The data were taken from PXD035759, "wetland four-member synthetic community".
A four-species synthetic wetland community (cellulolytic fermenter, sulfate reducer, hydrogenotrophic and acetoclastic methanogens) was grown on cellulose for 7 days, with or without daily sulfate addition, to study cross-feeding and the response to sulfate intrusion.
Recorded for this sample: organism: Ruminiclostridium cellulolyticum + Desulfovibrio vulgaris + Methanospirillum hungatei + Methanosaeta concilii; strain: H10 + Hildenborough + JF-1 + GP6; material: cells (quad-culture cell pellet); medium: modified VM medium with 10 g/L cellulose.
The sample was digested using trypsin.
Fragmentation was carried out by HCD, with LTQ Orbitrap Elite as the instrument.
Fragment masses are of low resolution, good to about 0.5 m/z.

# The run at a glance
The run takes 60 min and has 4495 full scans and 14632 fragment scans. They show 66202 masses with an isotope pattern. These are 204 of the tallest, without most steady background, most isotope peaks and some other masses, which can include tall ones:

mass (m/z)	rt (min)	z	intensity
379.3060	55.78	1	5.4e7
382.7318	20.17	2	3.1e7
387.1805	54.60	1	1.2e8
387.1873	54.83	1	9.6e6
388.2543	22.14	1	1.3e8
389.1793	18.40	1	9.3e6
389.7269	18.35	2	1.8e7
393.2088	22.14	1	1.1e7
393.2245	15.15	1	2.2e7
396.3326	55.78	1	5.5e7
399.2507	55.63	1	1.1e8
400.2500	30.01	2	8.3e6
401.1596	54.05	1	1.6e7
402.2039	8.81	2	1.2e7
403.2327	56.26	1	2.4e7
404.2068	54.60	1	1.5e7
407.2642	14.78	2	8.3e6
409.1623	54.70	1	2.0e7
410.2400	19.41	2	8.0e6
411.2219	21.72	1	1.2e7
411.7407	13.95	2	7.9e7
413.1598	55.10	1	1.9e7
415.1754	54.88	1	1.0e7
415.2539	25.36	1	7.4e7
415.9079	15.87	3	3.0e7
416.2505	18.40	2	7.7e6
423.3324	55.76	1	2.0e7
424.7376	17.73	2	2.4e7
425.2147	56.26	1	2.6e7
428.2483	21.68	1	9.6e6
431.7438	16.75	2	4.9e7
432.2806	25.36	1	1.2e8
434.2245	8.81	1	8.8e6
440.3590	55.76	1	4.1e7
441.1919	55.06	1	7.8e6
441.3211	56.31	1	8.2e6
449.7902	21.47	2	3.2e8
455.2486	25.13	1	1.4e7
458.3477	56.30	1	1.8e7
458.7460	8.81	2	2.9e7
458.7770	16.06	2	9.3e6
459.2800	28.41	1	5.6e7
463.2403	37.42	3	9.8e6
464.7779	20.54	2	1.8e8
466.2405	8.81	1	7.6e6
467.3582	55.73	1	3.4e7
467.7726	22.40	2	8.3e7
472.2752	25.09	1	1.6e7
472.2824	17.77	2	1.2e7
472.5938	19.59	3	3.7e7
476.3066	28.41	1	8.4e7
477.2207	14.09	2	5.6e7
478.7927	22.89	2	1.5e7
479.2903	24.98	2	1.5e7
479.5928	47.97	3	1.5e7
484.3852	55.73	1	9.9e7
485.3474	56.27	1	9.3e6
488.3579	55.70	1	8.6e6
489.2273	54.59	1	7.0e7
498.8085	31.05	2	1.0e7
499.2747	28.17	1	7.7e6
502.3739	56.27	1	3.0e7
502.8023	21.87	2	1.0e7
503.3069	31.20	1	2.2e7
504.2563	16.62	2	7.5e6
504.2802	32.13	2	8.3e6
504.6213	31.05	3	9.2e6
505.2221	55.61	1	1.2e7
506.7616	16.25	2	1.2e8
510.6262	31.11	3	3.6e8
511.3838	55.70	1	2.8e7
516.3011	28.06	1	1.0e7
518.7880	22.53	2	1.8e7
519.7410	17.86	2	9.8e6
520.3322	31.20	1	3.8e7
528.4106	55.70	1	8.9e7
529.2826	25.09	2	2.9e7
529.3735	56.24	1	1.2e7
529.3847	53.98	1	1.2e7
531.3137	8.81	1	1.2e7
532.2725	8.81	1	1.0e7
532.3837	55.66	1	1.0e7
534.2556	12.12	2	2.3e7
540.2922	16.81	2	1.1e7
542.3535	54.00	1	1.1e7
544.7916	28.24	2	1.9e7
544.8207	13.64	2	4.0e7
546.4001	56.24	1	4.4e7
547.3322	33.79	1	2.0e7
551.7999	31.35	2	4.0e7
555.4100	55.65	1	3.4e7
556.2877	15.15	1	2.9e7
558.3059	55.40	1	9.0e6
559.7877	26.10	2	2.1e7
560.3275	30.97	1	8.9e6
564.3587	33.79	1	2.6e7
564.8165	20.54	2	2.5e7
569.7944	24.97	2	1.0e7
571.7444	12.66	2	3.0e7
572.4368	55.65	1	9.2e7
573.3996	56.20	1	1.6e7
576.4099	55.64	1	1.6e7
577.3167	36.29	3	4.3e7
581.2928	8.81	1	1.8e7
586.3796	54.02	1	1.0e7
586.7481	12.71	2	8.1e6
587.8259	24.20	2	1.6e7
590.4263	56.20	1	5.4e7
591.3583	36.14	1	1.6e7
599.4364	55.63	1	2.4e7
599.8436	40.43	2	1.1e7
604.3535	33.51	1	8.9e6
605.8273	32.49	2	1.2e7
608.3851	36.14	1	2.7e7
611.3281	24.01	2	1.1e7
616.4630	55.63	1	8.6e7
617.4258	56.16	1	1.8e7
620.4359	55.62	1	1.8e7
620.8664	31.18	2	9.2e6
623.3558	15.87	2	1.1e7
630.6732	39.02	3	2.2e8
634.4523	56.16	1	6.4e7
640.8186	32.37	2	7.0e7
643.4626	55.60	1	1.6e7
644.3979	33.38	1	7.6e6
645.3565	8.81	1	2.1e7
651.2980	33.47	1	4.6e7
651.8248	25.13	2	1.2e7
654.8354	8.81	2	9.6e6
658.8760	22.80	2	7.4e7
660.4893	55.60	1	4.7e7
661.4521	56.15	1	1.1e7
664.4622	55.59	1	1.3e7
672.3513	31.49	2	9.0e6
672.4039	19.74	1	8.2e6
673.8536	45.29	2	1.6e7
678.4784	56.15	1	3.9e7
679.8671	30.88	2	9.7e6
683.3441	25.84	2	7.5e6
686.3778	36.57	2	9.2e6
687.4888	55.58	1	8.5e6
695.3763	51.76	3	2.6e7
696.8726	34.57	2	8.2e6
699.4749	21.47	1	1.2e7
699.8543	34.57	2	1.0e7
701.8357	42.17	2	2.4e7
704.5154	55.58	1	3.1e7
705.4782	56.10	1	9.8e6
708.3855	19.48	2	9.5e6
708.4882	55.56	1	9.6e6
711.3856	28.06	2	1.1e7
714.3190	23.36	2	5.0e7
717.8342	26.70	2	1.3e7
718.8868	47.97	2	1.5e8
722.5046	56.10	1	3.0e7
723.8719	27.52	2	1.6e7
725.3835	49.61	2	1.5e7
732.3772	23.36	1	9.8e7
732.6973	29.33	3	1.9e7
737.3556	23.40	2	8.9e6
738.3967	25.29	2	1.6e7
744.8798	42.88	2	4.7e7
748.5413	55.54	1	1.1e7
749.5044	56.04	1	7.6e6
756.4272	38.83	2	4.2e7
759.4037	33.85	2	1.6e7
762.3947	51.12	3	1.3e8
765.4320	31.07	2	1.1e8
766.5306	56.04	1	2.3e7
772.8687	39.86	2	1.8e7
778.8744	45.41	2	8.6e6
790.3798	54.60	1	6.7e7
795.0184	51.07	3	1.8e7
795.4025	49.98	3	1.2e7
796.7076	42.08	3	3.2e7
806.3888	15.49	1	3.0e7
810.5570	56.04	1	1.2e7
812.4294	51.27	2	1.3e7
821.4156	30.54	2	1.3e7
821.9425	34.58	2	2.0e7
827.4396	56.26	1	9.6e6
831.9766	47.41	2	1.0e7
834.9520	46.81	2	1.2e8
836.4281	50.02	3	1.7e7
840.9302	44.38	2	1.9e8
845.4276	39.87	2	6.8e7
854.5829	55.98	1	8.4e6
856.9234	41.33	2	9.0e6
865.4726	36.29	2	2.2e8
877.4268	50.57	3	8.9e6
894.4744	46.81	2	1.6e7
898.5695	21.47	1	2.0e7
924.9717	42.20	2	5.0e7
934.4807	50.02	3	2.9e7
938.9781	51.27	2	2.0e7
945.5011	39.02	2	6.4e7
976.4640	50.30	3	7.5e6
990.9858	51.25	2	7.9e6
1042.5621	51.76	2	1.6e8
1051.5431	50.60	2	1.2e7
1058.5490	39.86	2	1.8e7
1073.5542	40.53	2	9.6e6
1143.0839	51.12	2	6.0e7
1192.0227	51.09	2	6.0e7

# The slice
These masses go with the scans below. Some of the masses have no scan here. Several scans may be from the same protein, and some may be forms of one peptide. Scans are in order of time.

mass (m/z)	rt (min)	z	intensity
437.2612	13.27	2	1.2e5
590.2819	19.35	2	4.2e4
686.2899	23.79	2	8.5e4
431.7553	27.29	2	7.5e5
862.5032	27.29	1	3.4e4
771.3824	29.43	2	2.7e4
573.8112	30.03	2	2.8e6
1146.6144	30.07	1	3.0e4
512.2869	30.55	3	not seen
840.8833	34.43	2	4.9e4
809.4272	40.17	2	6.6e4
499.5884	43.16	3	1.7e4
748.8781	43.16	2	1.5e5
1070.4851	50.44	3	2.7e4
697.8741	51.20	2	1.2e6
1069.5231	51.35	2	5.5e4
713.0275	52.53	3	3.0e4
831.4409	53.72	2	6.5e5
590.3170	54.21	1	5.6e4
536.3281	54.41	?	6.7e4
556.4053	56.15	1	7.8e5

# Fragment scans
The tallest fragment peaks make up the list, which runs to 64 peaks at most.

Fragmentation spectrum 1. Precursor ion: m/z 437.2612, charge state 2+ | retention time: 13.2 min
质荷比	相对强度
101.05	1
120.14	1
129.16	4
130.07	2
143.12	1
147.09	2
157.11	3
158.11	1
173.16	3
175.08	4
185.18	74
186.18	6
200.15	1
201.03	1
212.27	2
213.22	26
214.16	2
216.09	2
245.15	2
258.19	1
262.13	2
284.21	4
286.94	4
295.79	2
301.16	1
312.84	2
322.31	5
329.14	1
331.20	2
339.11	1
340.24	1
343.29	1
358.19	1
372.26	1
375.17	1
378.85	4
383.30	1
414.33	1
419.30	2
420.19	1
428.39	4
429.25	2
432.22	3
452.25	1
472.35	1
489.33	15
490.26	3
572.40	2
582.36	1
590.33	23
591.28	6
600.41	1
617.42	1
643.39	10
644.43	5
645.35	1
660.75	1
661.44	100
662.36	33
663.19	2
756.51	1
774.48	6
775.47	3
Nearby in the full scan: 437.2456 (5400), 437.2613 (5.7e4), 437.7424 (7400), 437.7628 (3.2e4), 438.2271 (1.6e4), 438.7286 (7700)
Best match: VIATGGISR (confident, 99%)
Fragment assignments: y1-18 = 157.11; y1 = 175.08; a2 = 185.18; b2 = 213.22; b3 = 284.21; p-18^2 = 428.39; y4 = 432.22; y5 = 489.33; y5 iso1 = 490.26; y6 = 590.33; y6 iso1 = 591.28; y7-18 = 643.39; y7 = 661.44; y7 iso1 = 662.36; y8 = 774.48; y8 iso1 = 775.47

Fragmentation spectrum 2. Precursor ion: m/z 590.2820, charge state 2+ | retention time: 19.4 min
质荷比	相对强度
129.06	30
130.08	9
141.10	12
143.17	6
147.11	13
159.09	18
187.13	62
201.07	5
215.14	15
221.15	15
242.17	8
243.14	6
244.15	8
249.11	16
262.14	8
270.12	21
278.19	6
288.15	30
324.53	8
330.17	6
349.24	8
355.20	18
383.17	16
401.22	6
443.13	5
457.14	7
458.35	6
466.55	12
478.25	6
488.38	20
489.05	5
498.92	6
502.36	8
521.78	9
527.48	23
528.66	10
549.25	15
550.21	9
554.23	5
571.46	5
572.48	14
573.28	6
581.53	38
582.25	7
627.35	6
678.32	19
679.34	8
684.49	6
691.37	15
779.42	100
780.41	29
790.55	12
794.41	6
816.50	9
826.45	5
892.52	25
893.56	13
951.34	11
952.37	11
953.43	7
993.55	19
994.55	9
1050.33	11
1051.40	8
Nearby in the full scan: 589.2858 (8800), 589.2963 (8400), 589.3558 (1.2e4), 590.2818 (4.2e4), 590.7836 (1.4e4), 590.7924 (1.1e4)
Best match: GETITEAEAMK (confident, 99%)
Fragment assignments: y1-18 = 129.06; y1 = 147.11; a2 = 159.09; b2 = 187.13; b3-18 = 270.12; y2 = 278.19; b3 = 288.15; y3 = 349.24; b4-18 = 383.17; b4 = 401.22; y4 = 478.25; b5 = 502.36; y5 = 549.25; p-18^2 = 581.53; y6 = 678.32; y6 iso1 = 679.34; b7-18 = 684.49; y7 = 779.42; y7 iso1 = 780.41; y8 = 892.52; y8 iso1 = 893.56; y9 = 993.55; y9 iso1 = 994.55

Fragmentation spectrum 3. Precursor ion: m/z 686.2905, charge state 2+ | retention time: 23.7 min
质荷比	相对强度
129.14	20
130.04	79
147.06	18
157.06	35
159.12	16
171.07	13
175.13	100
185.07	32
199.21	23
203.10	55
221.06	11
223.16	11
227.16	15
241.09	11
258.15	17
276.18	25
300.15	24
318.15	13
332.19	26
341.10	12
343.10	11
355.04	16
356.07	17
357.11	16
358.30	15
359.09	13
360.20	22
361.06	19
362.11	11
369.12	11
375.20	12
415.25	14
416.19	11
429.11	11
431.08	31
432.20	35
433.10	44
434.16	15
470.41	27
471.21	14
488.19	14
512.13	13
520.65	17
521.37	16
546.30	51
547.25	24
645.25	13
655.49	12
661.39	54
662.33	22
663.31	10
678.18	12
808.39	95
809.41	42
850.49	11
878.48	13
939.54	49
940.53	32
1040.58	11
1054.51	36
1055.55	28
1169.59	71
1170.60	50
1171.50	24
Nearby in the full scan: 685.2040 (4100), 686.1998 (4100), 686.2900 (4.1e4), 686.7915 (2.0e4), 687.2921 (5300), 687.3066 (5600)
Best match: TTDDMFDNGVEK (confident, 99%)
Fragment assignments: y1-18 = 129.14; y1 = 147.06; a2 = 175.13; b2-18 = 185.07; b2 = 203.10; y2-18 = 258.15; y2 = 276.18; b3-18 = 300.15; b3 = 318.15; y3 = 375.20; b4-18 or y4-17 = 415.25; y4 = 432.20; b4 = 433.10; b4 iso1 = 434.16; y8^2 = 470.41; y5 = 546.30; y5 iso1 = 547.25; y6 = 661.39; y6 iso1 = 662.33; y7 = 808.39; y7 iso1 = 809.41; y8 = 939.54; y8 iso1 = 940.53; y9 = 1054.51; y9 iso1 = 1055.55; y10 = 1169.59; y10 iso1 = 1170.60

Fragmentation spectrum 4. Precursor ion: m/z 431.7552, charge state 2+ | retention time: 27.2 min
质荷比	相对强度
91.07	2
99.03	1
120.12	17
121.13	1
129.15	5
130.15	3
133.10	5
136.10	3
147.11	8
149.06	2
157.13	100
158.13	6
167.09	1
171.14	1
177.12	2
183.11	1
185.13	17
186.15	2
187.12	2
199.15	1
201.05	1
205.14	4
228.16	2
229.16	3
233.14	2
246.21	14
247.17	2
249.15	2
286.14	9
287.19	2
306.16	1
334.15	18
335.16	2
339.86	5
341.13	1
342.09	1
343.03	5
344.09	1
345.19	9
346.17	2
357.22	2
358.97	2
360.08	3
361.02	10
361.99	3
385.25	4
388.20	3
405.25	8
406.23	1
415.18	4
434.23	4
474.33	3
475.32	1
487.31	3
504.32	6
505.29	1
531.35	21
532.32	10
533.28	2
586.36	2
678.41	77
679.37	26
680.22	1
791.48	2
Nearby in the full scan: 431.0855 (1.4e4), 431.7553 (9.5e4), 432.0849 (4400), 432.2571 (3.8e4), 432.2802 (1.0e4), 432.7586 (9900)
Best match: AIFGEVVK (confident, 99%)
Fragment assignments: imm F = 120.12; y1-18 = 129.15; y1 = 147.11; a2 = 157.13; b2 = 185.13; y2-18 = 228.16; y2-17 = 229.16; y2 = 246.21; y6^2 = 339.86; y3 = 345.19; y4 = 474.33; y4 iso1 = 475.32; y5 = 531.35; y5 iso1 = 532.32; y6 = 678.41; y6 iso1 = 679.37

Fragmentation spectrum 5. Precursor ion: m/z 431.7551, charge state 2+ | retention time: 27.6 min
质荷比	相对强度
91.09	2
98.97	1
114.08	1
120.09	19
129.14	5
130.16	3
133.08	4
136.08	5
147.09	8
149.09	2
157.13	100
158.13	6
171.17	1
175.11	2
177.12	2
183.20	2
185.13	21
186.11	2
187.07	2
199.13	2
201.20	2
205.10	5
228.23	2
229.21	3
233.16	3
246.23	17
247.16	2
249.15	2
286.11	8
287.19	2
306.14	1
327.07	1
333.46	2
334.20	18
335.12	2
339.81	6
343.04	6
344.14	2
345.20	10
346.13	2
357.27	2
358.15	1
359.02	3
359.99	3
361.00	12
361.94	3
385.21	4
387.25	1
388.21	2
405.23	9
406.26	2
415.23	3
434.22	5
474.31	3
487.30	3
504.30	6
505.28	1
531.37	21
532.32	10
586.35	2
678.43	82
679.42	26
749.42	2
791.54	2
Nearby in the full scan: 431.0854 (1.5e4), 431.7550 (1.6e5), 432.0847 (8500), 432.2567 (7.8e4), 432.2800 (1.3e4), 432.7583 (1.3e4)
The same precursor as scan 4 and at about the same time. Shared peaks include that scan's b2, y1, y2, y3, y4, y5, y6 and y6^2.
Best match: AIFGEVVK (confident, 99%)
Fragment assignments: imm F = 120.09; y1-18 = 129.14; y1 = 147.09; a2 = 157.13; b2 = 185.13; y2-18 = 228.23; y2-17 = 229.21; y2 = 246.23; y6^2 = 339.81; y3 = 345.20; y4 = 474.31; y5 = 531.37; y6 = 678.43; y6 iso1 = 679.42

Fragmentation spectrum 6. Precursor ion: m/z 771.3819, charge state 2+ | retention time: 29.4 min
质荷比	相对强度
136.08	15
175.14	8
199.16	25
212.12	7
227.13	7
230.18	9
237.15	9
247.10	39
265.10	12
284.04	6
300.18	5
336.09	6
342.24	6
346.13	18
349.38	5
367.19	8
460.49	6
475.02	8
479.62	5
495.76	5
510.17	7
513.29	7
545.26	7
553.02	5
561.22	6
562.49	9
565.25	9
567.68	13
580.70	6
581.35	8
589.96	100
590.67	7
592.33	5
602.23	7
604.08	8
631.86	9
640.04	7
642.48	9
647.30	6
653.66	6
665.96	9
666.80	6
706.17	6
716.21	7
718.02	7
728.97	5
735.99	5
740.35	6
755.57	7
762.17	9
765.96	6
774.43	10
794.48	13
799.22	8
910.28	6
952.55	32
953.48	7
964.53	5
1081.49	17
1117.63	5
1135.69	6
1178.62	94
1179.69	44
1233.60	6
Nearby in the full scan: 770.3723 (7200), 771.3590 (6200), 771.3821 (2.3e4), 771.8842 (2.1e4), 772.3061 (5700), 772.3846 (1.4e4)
Best match: YTVPEGTQTGSVFR (confident, 99%)
Fragment assignments: y1 = 175.14; a2 = 237.15; b2-18 = 247.10; b2 = 265.10; a3 = 336.09; b3-18 = 346.13; y5 = 565.25; y11^2 = 589.96; b6 = 647.30; p-18^2 = 762.17; y7 = 794.48; y9 = 952.55; y9 iso1 = 953.48; y10 = 1081.49; y11 = 1178.62; y11 iso1 = 1179.69

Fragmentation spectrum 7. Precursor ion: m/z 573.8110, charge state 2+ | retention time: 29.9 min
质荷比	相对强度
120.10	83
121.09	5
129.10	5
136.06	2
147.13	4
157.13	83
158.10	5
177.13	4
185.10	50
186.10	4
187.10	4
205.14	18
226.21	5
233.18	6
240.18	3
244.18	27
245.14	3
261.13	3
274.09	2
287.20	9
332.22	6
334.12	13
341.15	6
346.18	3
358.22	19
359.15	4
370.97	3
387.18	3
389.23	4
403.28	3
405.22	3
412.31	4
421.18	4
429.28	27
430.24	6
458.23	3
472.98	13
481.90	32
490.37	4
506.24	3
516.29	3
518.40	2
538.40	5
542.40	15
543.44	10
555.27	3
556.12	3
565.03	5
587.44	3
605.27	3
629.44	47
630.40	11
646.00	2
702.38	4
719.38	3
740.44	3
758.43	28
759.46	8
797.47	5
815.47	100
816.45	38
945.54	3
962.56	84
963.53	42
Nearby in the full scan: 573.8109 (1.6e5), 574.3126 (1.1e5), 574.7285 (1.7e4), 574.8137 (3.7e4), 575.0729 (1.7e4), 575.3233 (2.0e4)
Best match: ALFGESIANPK (confident, 99%)
Fragment assignments: imm F = 120.10; y1-18 = 129.10; y1 = 147.13; a2 = 157.13; b2 = 185.10; y2-18 = 226.21; y2 = 244.18; b3 = 332.22; y3-17 = 341.15; y3 = 358.22; y3 iso1 = 359.15; b4 = 389.23; y4-17 = 412.31; y4 = 429.28; y4 iso1 = 430.24; y9-18^2 = 472.98; y9^2 = 481.90; b5 = 518.40; y10^2 = 538.40; y5 = 542.40; b6 = 605.27; y6 = 629.44; y6 iso1 = 630.40; y7-18 = 740.44; y7 = 758.43; y7 iso1 = 759.46; y8-18 = 797.47; y8 = 815.47; y8 iso1 = 816.45; y9-17 = 945.54; y9 = 962.56; y9 iso1 = 963.53

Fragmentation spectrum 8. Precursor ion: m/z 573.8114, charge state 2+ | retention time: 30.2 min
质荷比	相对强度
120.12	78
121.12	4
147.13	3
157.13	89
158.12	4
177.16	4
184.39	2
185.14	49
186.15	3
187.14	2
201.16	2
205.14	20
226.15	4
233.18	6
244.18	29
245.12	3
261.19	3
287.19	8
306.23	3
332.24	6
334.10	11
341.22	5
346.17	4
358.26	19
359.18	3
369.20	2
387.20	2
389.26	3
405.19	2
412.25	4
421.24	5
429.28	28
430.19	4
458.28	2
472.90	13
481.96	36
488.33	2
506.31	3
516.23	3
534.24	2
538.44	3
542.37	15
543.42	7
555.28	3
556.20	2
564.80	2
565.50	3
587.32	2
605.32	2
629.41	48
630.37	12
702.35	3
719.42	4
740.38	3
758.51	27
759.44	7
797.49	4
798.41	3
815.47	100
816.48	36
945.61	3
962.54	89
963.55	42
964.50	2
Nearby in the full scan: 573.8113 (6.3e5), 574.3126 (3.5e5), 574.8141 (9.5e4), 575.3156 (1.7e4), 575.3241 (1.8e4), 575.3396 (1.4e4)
Same precursor as scan 7 and at about the same time. The peaks in common include scan 7's y4, y5, y6, y7, y8, y9, y9^2 and y10^2.
Best match: ALFGESIANPK (confident, 99%)
Fragment assignments: imm F = 120.12; y1 = 147.13; a2 = 157.13; b2 = 185.14; y2-18 = 226.15; y2 = 244.18; b3 = 332.24; y3-17 = 341.22; y3 = 358.26; y3 iso1 = 359.18; b4 = 389.26; y4-17 = 412.25; y4 = 429.28; y4 iso1 = 430.19; y9-18^2 = 472.90; y9^2 = 481.96; y10^2 = 538.44; y5 = 542.37; y5 iso1 = 543.42; p-18^2 = 564.80; b6-18 = 587.32; b6 = 605.32; y6 = 629.41; y6 iso1 = 630.37; y7-18 = 740.38; y7 = 758.51; y7 iso1 = 759.44; y8-18 = 797.49; y8 = 815.47; y8 iso1 = 816.48; y9-17 = 945.61; y9 = 962.54; y9 iso1 = 963.55

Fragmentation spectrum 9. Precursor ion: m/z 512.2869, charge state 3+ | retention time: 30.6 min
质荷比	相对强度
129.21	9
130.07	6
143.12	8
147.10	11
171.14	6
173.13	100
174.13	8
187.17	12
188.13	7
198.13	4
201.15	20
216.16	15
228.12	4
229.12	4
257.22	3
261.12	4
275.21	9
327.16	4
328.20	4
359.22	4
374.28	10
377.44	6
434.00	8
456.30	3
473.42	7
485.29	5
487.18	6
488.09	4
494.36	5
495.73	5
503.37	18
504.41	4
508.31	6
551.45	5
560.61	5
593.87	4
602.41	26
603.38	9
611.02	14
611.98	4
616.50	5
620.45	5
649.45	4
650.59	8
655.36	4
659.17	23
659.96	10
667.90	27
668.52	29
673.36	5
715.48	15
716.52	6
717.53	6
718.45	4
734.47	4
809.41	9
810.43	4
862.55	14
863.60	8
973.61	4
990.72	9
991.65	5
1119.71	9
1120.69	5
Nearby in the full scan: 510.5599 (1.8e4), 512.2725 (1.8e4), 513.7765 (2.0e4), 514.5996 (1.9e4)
Best match: TVNTEQFLVEVKK (confident, 99%)
Fragment assignments: y1-18 or y2-18^2 = 129.21; y1 = 147.10; a2 = 173.13; b2 = 201.15; y2-18 = 257.22; y2 = 275.21; y3 = 374.28; y4-18 = 485.29; y8^2 = 495.73; y4 = 503.37; y4 iso1 = 504.41; y5 = 602.41; y5 iso1 = 603.38; y10^2 = 611.02; b6-18 = 655.36; y11^2 = 667.90; b6 = 673.36; y6 = 715.48; y6 iso1 = 716.52; y7 = 862.55; y7 iso1 = 863.60; y8-17 = 973.61; y8 = 990.72; y8 iso1 = 991.65; y9 = 1119.71; y9 iso1 = 1120.69

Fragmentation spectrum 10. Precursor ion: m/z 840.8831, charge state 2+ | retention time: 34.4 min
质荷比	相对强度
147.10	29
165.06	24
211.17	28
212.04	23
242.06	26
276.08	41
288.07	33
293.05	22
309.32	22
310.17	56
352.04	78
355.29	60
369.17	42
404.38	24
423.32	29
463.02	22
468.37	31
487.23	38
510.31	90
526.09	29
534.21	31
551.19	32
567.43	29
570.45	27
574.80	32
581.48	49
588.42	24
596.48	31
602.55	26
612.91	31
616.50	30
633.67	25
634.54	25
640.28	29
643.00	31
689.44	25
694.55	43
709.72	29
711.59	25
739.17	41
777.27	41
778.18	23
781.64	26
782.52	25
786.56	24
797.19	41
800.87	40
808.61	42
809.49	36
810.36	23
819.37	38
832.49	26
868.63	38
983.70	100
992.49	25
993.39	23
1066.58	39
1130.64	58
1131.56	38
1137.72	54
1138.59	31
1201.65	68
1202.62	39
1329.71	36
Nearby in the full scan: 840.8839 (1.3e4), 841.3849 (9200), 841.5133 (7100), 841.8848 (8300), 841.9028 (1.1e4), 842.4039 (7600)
Best match: FGM(+15.99)QAM(+15.99)DSSLASLYK (confident, 99%)
Fragment assignments: y1 = 147.10; y2 = 310.17; b3 = 352.04; y3 = 423.32; y4 = 510.31; b5-17 = 534.21; b5 = 551.19; y5 = 581.48; y6 = 694.55; y13^2 = 739.17; y7 = 781.64; y8 = 868.63; y9 = 983.70; y10 = 1130.64; y10 iso1 = 1131.56; y11 = 1201.65; y11 iso1 = 1202.62; y12 = 1329.71

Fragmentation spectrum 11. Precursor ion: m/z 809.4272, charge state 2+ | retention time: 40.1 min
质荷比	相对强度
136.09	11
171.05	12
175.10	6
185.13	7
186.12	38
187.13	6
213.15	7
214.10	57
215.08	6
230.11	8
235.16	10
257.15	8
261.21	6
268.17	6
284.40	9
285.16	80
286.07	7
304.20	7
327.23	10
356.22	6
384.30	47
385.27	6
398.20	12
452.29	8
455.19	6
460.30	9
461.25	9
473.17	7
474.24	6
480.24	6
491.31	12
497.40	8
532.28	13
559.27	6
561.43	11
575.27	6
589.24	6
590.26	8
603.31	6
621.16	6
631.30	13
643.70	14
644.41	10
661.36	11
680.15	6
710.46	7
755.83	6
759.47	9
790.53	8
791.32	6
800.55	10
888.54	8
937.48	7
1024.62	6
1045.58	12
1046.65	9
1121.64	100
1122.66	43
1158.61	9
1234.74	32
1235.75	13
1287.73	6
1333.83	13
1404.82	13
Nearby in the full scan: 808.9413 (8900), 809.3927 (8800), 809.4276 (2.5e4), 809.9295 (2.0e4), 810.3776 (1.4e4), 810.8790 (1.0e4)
Best match: NVAVLPSFEAVQESK (confident, 99%)
Fragment assignments: a2 = 186.12; b2 = 214.10; a3 = 257.15; b3-17 = 268.17; b3 = 285.16; a4 = 356.22; b4 = 384.30; b4 iso1 = 385.27; y8-18^2 = 460.30; b5-17 = 480.24; y4 = 491.31; b5 = 497.40; y10^2 = 561.43; y5 = 590.26; y6-17 = 644.41; y6 = 661.36; y7 = 790.53; y8 = 937.48; y9 = 1024.62; y10 = 1121.64; y10 iso1 = 1122.66; y11 = 1234.74; y11 iso1 = 1235.75; y12 = 1333.83; y13 = 1404.82

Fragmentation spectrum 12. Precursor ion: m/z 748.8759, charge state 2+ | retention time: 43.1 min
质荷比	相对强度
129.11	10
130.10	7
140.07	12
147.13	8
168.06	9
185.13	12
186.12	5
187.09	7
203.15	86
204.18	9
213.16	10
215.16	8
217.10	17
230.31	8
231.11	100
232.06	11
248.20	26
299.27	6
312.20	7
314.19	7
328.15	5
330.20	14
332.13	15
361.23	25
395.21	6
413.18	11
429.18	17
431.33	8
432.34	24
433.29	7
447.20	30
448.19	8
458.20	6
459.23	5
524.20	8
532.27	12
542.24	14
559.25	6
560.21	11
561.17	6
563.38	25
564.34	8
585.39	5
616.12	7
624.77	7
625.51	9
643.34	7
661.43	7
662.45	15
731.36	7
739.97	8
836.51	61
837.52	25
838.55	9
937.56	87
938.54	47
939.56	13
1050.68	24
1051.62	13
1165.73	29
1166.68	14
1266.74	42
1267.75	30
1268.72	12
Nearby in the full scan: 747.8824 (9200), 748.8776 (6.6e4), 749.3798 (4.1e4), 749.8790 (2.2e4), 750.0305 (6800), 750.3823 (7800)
Best match: TETDLTSSVMALTK (confident, 99%)
Fragment assignments: y1-18 = 129.11; y1 = 147.13; a2 = 203.15; b2-18 = 213.16; b2 = 231.11; y2 = 248.20; b3-18 = 314.19; b3 = 332.13; y3 = 361.23; b4-18 = 429.18; y4 = 432.34; y4 iso1 = 433.29; b4 = 447.20; b4 iso1 = 448.19; a5 = 532.27; b5-18 = 542.24; b5 = 560.21; y5 = 563.38; y5 iso1 = 564.34; b6-18 = 643.34; b6 = 661.43; y6 = 662.45; p-18^2 = 739.97; y8 = 836.51; y8 iso1 = 837.52; y9 = 937.56; y9 iso1 = 938.54; y10 = 1050.68; y10 iso1 = 1051.62; y11 = 1165.73; y11 iso1 = 1166.68; y12 = 1266.74; y12 iso1 = 1267.75

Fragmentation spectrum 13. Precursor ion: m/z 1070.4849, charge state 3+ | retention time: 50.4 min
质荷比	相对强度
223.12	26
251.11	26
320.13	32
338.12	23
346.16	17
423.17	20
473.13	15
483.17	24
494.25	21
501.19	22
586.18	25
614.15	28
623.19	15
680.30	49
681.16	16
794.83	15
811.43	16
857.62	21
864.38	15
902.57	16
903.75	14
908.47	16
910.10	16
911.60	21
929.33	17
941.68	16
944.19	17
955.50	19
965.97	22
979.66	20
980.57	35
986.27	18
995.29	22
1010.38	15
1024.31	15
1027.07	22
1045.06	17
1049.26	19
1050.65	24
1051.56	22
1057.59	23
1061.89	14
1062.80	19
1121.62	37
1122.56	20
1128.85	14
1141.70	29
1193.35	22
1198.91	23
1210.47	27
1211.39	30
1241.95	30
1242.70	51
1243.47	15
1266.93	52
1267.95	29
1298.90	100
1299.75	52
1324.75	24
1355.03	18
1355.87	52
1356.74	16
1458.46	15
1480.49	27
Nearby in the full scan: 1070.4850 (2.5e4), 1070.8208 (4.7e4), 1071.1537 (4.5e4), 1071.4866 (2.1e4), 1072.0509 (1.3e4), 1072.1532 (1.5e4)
Best match: YSSYILSDGIHPTM(+15.99)EGSYAAADAIWAEM(+15.99)K (confident, 99%)
Fragment assignments: a2 = 223.12; b2 = 251.11; b3-18 = 320.13; b3 = 338.12; y3 = 423.17; b4-18 = 483.17; y4 = 494.25; b4 = 501.19; b5 = 614.15; y5 = 680.30; y5 iso1 = 681.16; y7 = 864.38; b8 = 929.33; y8 = 979.66; b9 = 986.27; b19^2 = 1045.06; y9 = 1050.65; y10 = 1121.62; y10 iso1 = 1122.56; y22^2 = 1198.91; y23^2 = 1241.95; y24^2 = 1298.90; y25^2 = 1355.03; y27^2 = 1480.49

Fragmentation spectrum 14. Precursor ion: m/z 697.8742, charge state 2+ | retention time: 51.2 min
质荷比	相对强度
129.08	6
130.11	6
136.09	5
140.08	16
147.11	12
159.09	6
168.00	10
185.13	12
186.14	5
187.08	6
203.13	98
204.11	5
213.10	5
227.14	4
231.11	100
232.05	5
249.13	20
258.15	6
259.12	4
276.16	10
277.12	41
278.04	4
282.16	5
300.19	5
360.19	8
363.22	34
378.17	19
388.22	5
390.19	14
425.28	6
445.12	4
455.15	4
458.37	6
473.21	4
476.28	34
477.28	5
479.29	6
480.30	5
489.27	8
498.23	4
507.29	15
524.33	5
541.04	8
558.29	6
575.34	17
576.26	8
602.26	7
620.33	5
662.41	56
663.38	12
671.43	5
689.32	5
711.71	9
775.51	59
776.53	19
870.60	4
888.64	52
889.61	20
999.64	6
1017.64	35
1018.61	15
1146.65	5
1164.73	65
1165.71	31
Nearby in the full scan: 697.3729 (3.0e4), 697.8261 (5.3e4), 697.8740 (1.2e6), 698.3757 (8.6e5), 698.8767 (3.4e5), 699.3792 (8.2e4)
Best match: TEFELLSVLSEK (confident, 99%)
Fragment assignments: y1-18 = 129.08; y1 = 147.11; a2 = 203.13; b2-18 = 213.10; b2 = 231.11; y2-18 = 258.15; y2 = 276.16; b3-18 = 360.19; y3 = 363.22; b3 = 378.17; y7^2 = 388.22; y4-18 = 458.37; y4 = 476.28; y4 iso1 = 477.28; a4 = 479.29; b4-18 = 489.27; b4 = 507.29; y5-17 = 558.29; y5 = 575.34; y5 iso1 = 576.26; b5-18 = 602.26; b5 = 620.33; y6 = 662.41; y6 iso1 = 663.38; y7 = 775.51; y7 iso1 = 776.53; y8-18 = 870.60; y8 = 888.64; y8 iso1 = 889.61; y9-18 = 999.64; y9 = 1017.64; y9 iso1 = 1018.61; y10-18 = 1146.65; y10 = 1164.73; y10 iso1 = 1165.71

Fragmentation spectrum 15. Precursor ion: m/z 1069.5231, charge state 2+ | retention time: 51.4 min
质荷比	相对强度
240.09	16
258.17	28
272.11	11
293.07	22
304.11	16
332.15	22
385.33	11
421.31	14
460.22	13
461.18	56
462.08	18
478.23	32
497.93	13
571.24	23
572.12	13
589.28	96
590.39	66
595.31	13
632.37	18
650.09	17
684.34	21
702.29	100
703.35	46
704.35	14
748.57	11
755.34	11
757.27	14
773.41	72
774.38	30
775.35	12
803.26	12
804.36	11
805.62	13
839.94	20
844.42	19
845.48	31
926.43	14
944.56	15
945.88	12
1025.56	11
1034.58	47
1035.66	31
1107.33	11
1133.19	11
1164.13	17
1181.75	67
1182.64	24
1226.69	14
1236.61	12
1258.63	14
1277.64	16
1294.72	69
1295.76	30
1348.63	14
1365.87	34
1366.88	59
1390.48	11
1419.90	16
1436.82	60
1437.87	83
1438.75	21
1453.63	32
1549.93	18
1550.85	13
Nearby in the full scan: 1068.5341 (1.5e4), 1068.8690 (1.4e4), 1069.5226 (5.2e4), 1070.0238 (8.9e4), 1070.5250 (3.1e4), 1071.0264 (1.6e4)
Best match: unknown

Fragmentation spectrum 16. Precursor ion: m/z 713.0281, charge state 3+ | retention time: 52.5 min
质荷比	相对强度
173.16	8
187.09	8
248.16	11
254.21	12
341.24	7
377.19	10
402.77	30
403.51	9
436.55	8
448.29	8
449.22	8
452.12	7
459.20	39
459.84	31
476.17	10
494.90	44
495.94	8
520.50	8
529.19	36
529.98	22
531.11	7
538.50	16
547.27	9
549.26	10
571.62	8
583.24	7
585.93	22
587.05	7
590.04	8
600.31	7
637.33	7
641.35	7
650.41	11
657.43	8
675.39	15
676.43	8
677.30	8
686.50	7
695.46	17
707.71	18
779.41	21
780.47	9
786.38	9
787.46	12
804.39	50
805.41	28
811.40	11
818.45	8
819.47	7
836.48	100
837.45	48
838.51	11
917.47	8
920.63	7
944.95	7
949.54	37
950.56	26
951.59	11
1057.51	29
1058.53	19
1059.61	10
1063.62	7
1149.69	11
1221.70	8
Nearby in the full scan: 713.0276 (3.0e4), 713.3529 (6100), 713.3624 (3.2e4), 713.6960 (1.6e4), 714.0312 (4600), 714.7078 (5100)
Best match: QM(+15.99)TVAQEIASLLGETTAETK (confident, 99%)
Fragment assignments: y2 = 248.16; b3 or y3 = 377.19; b7^2 = 402.77; y4 = 448.29; b4-17 or b8^2 = 459.20; b4 = 476.17; b9^2 = 494.90; b10-18^2 or b5-18 = 529.19; b10^2 = 538.50; b5 = 547.27; y5 = 549.26; b11-18^2 = 585.93; y6 = 650.41; b6-18 = 657.43; b6 = 675.39; b6 iso1 = 676.43; y7 = 779.41; y7 iso1 = 780.47; b7-18 = 786.38; b7 = 804.39; b7 iso1 = 805.41; y8-18 = 818.45; y8 = 836.48; y8 iso1 = 837.45; b8 = 917.47; y9 = 949.54; y9 iso1 = 950.56; b10-18 = 1057.51; b10-18 iso1 = 1058.53; y11 = 1149.69

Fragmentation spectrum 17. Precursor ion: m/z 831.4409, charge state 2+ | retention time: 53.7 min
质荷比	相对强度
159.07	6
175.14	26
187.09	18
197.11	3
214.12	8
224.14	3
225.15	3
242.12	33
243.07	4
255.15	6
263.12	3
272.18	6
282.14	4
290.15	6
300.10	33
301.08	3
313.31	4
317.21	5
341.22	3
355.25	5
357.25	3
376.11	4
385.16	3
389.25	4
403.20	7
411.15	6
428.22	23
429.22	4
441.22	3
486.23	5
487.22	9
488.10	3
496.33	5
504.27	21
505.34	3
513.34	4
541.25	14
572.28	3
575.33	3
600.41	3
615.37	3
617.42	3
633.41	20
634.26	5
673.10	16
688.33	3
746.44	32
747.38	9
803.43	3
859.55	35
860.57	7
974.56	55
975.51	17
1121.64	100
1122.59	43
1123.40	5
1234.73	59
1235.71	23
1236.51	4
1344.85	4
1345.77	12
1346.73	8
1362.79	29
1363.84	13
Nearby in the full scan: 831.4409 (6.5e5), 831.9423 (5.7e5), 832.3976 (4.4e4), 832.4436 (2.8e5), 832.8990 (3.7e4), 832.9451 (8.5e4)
Best match: DAIQLFDIIETLDR (confident, 99%)
Fragment assignments: a2 = 159.07; y1 = 175.14; b2 = 187.09; b3-18 = 282.14; y2 = 290.15; b3 = 300.10; y3-18 = 385.16; y3 = 403.20; b4-17 = 411.15; b4 = 428.22; b4 iso1 = 429.22; y4-18 = 486.23; y4-17 = 487.22; y4-17 iso1 = 488.10; y4 = 504.27; y4 iso1 = 505.34; a5 = 513.34; b5 = 541.25; y5-18 = 615.37; y5 = 633.41; y5 iso1 = 634.26; y11-18^2 = 673.10; b6 = 688.33; y6 = 746.44; y6 iso1 = 747.38; b7 = 803.43; y7 = 859.55; y7 iso1 = 860.57; y8 = 974.56; y8 iso1 = 975.51; y9 = 1121.64; y9 iso1 = 1122.59; y10 = 1234.73; y10 iso1 = 1235.71; y11-17 = 1345.77; y11-17 iso1 = 1346.73; y11 = 1362.79; y11 iso1 = 1363.84

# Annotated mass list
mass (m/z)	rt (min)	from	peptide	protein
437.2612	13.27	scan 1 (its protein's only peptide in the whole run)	VIATGGISR	coaX (rests on one peptide)
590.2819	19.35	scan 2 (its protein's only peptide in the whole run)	GETITEAEAMK	DUF218 domain-containing protein (B8I623) (rests on one peptide)
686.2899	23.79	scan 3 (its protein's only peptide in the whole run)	TTDDMFDNGVEK	Pyruvate kinase (B8I6Q5) (rests on one peptide)
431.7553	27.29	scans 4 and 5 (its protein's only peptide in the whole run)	AIFGEVVK	adk (rests on one peptide)
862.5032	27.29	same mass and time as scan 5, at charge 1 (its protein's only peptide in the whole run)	AIFGEVVK	adk (rests on one peptide)
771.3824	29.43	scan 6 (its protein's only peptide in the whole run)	YTVPEGTQTGSVFR	dnaJ (rests on one peptide)
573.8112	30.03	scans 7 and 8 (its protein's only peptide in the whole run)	ALFGESIANPK	O-acetylhomoserine/O-acetylserine sulfhydrylase (B8I3G7) (rests on one peptide)
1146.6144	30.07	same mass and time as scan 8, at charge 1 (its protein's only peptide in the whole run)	ALFGESIANPK	O-acetylhomoserine/O-acetylserine sulfhydrylase (B8I3G7) (rests on one peptide)
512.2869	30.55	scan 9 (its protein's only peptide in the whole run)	TVNTEQFLVEVKK	Isocitrate dehydrogenase [NADP] (B8I6R2) (rests on one peptide)
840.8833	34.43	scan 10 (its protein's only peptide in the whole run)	FGM(+15.99)QAM(+15.99)DSSLASLYK	Twitching motility protein (B8I5K7) (rests on one peptide)
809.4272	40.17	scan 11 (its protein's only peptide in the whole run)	NVAVLPSFEAVQESK	Radical SAM domain protein (B8I760) (rests on one peptide)
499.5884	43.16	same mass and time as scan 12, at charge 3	TETDLTSSVMALTK	Putative PAS/PAC sensor protein (B8I4Y3)
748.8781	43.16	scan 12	TETDLTSSVMALTK	Putative PAS/PAC sensor protein (B8I4Y3)
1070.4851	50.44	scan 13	YSSYILSDGIHPTM(+15.99)EGSYAAADAIWAEM(+15.99)K	cellulase (B8I9G0)
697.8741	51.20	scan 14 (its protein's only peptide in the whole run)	TEFELLSVLSEK	Threonine synthase (B8I1X8) (rests on one peptide)
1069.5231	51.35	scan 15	no label	-
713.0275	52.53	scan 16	QM(+15.99)TVAQEIASLLGETTAETK	Putative PAS/PAC sensor protein (B8I4Y3)
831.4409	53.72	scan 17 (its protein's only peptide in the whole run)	DAIQLFDIIETLDR	Pyridoxal phosphate homeostasis protein (B8I5Y2) (rests on one peptide)
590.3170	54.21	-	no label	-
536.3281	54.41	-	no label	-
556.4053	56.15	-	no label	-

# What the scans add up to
- Scans 12 and 16: 2 peptides of Putative PAS/PAC sensor protein (Ccel_2300, B8I4Y3). These scans cover residues 324-337 and 538-557 of its 574 residues.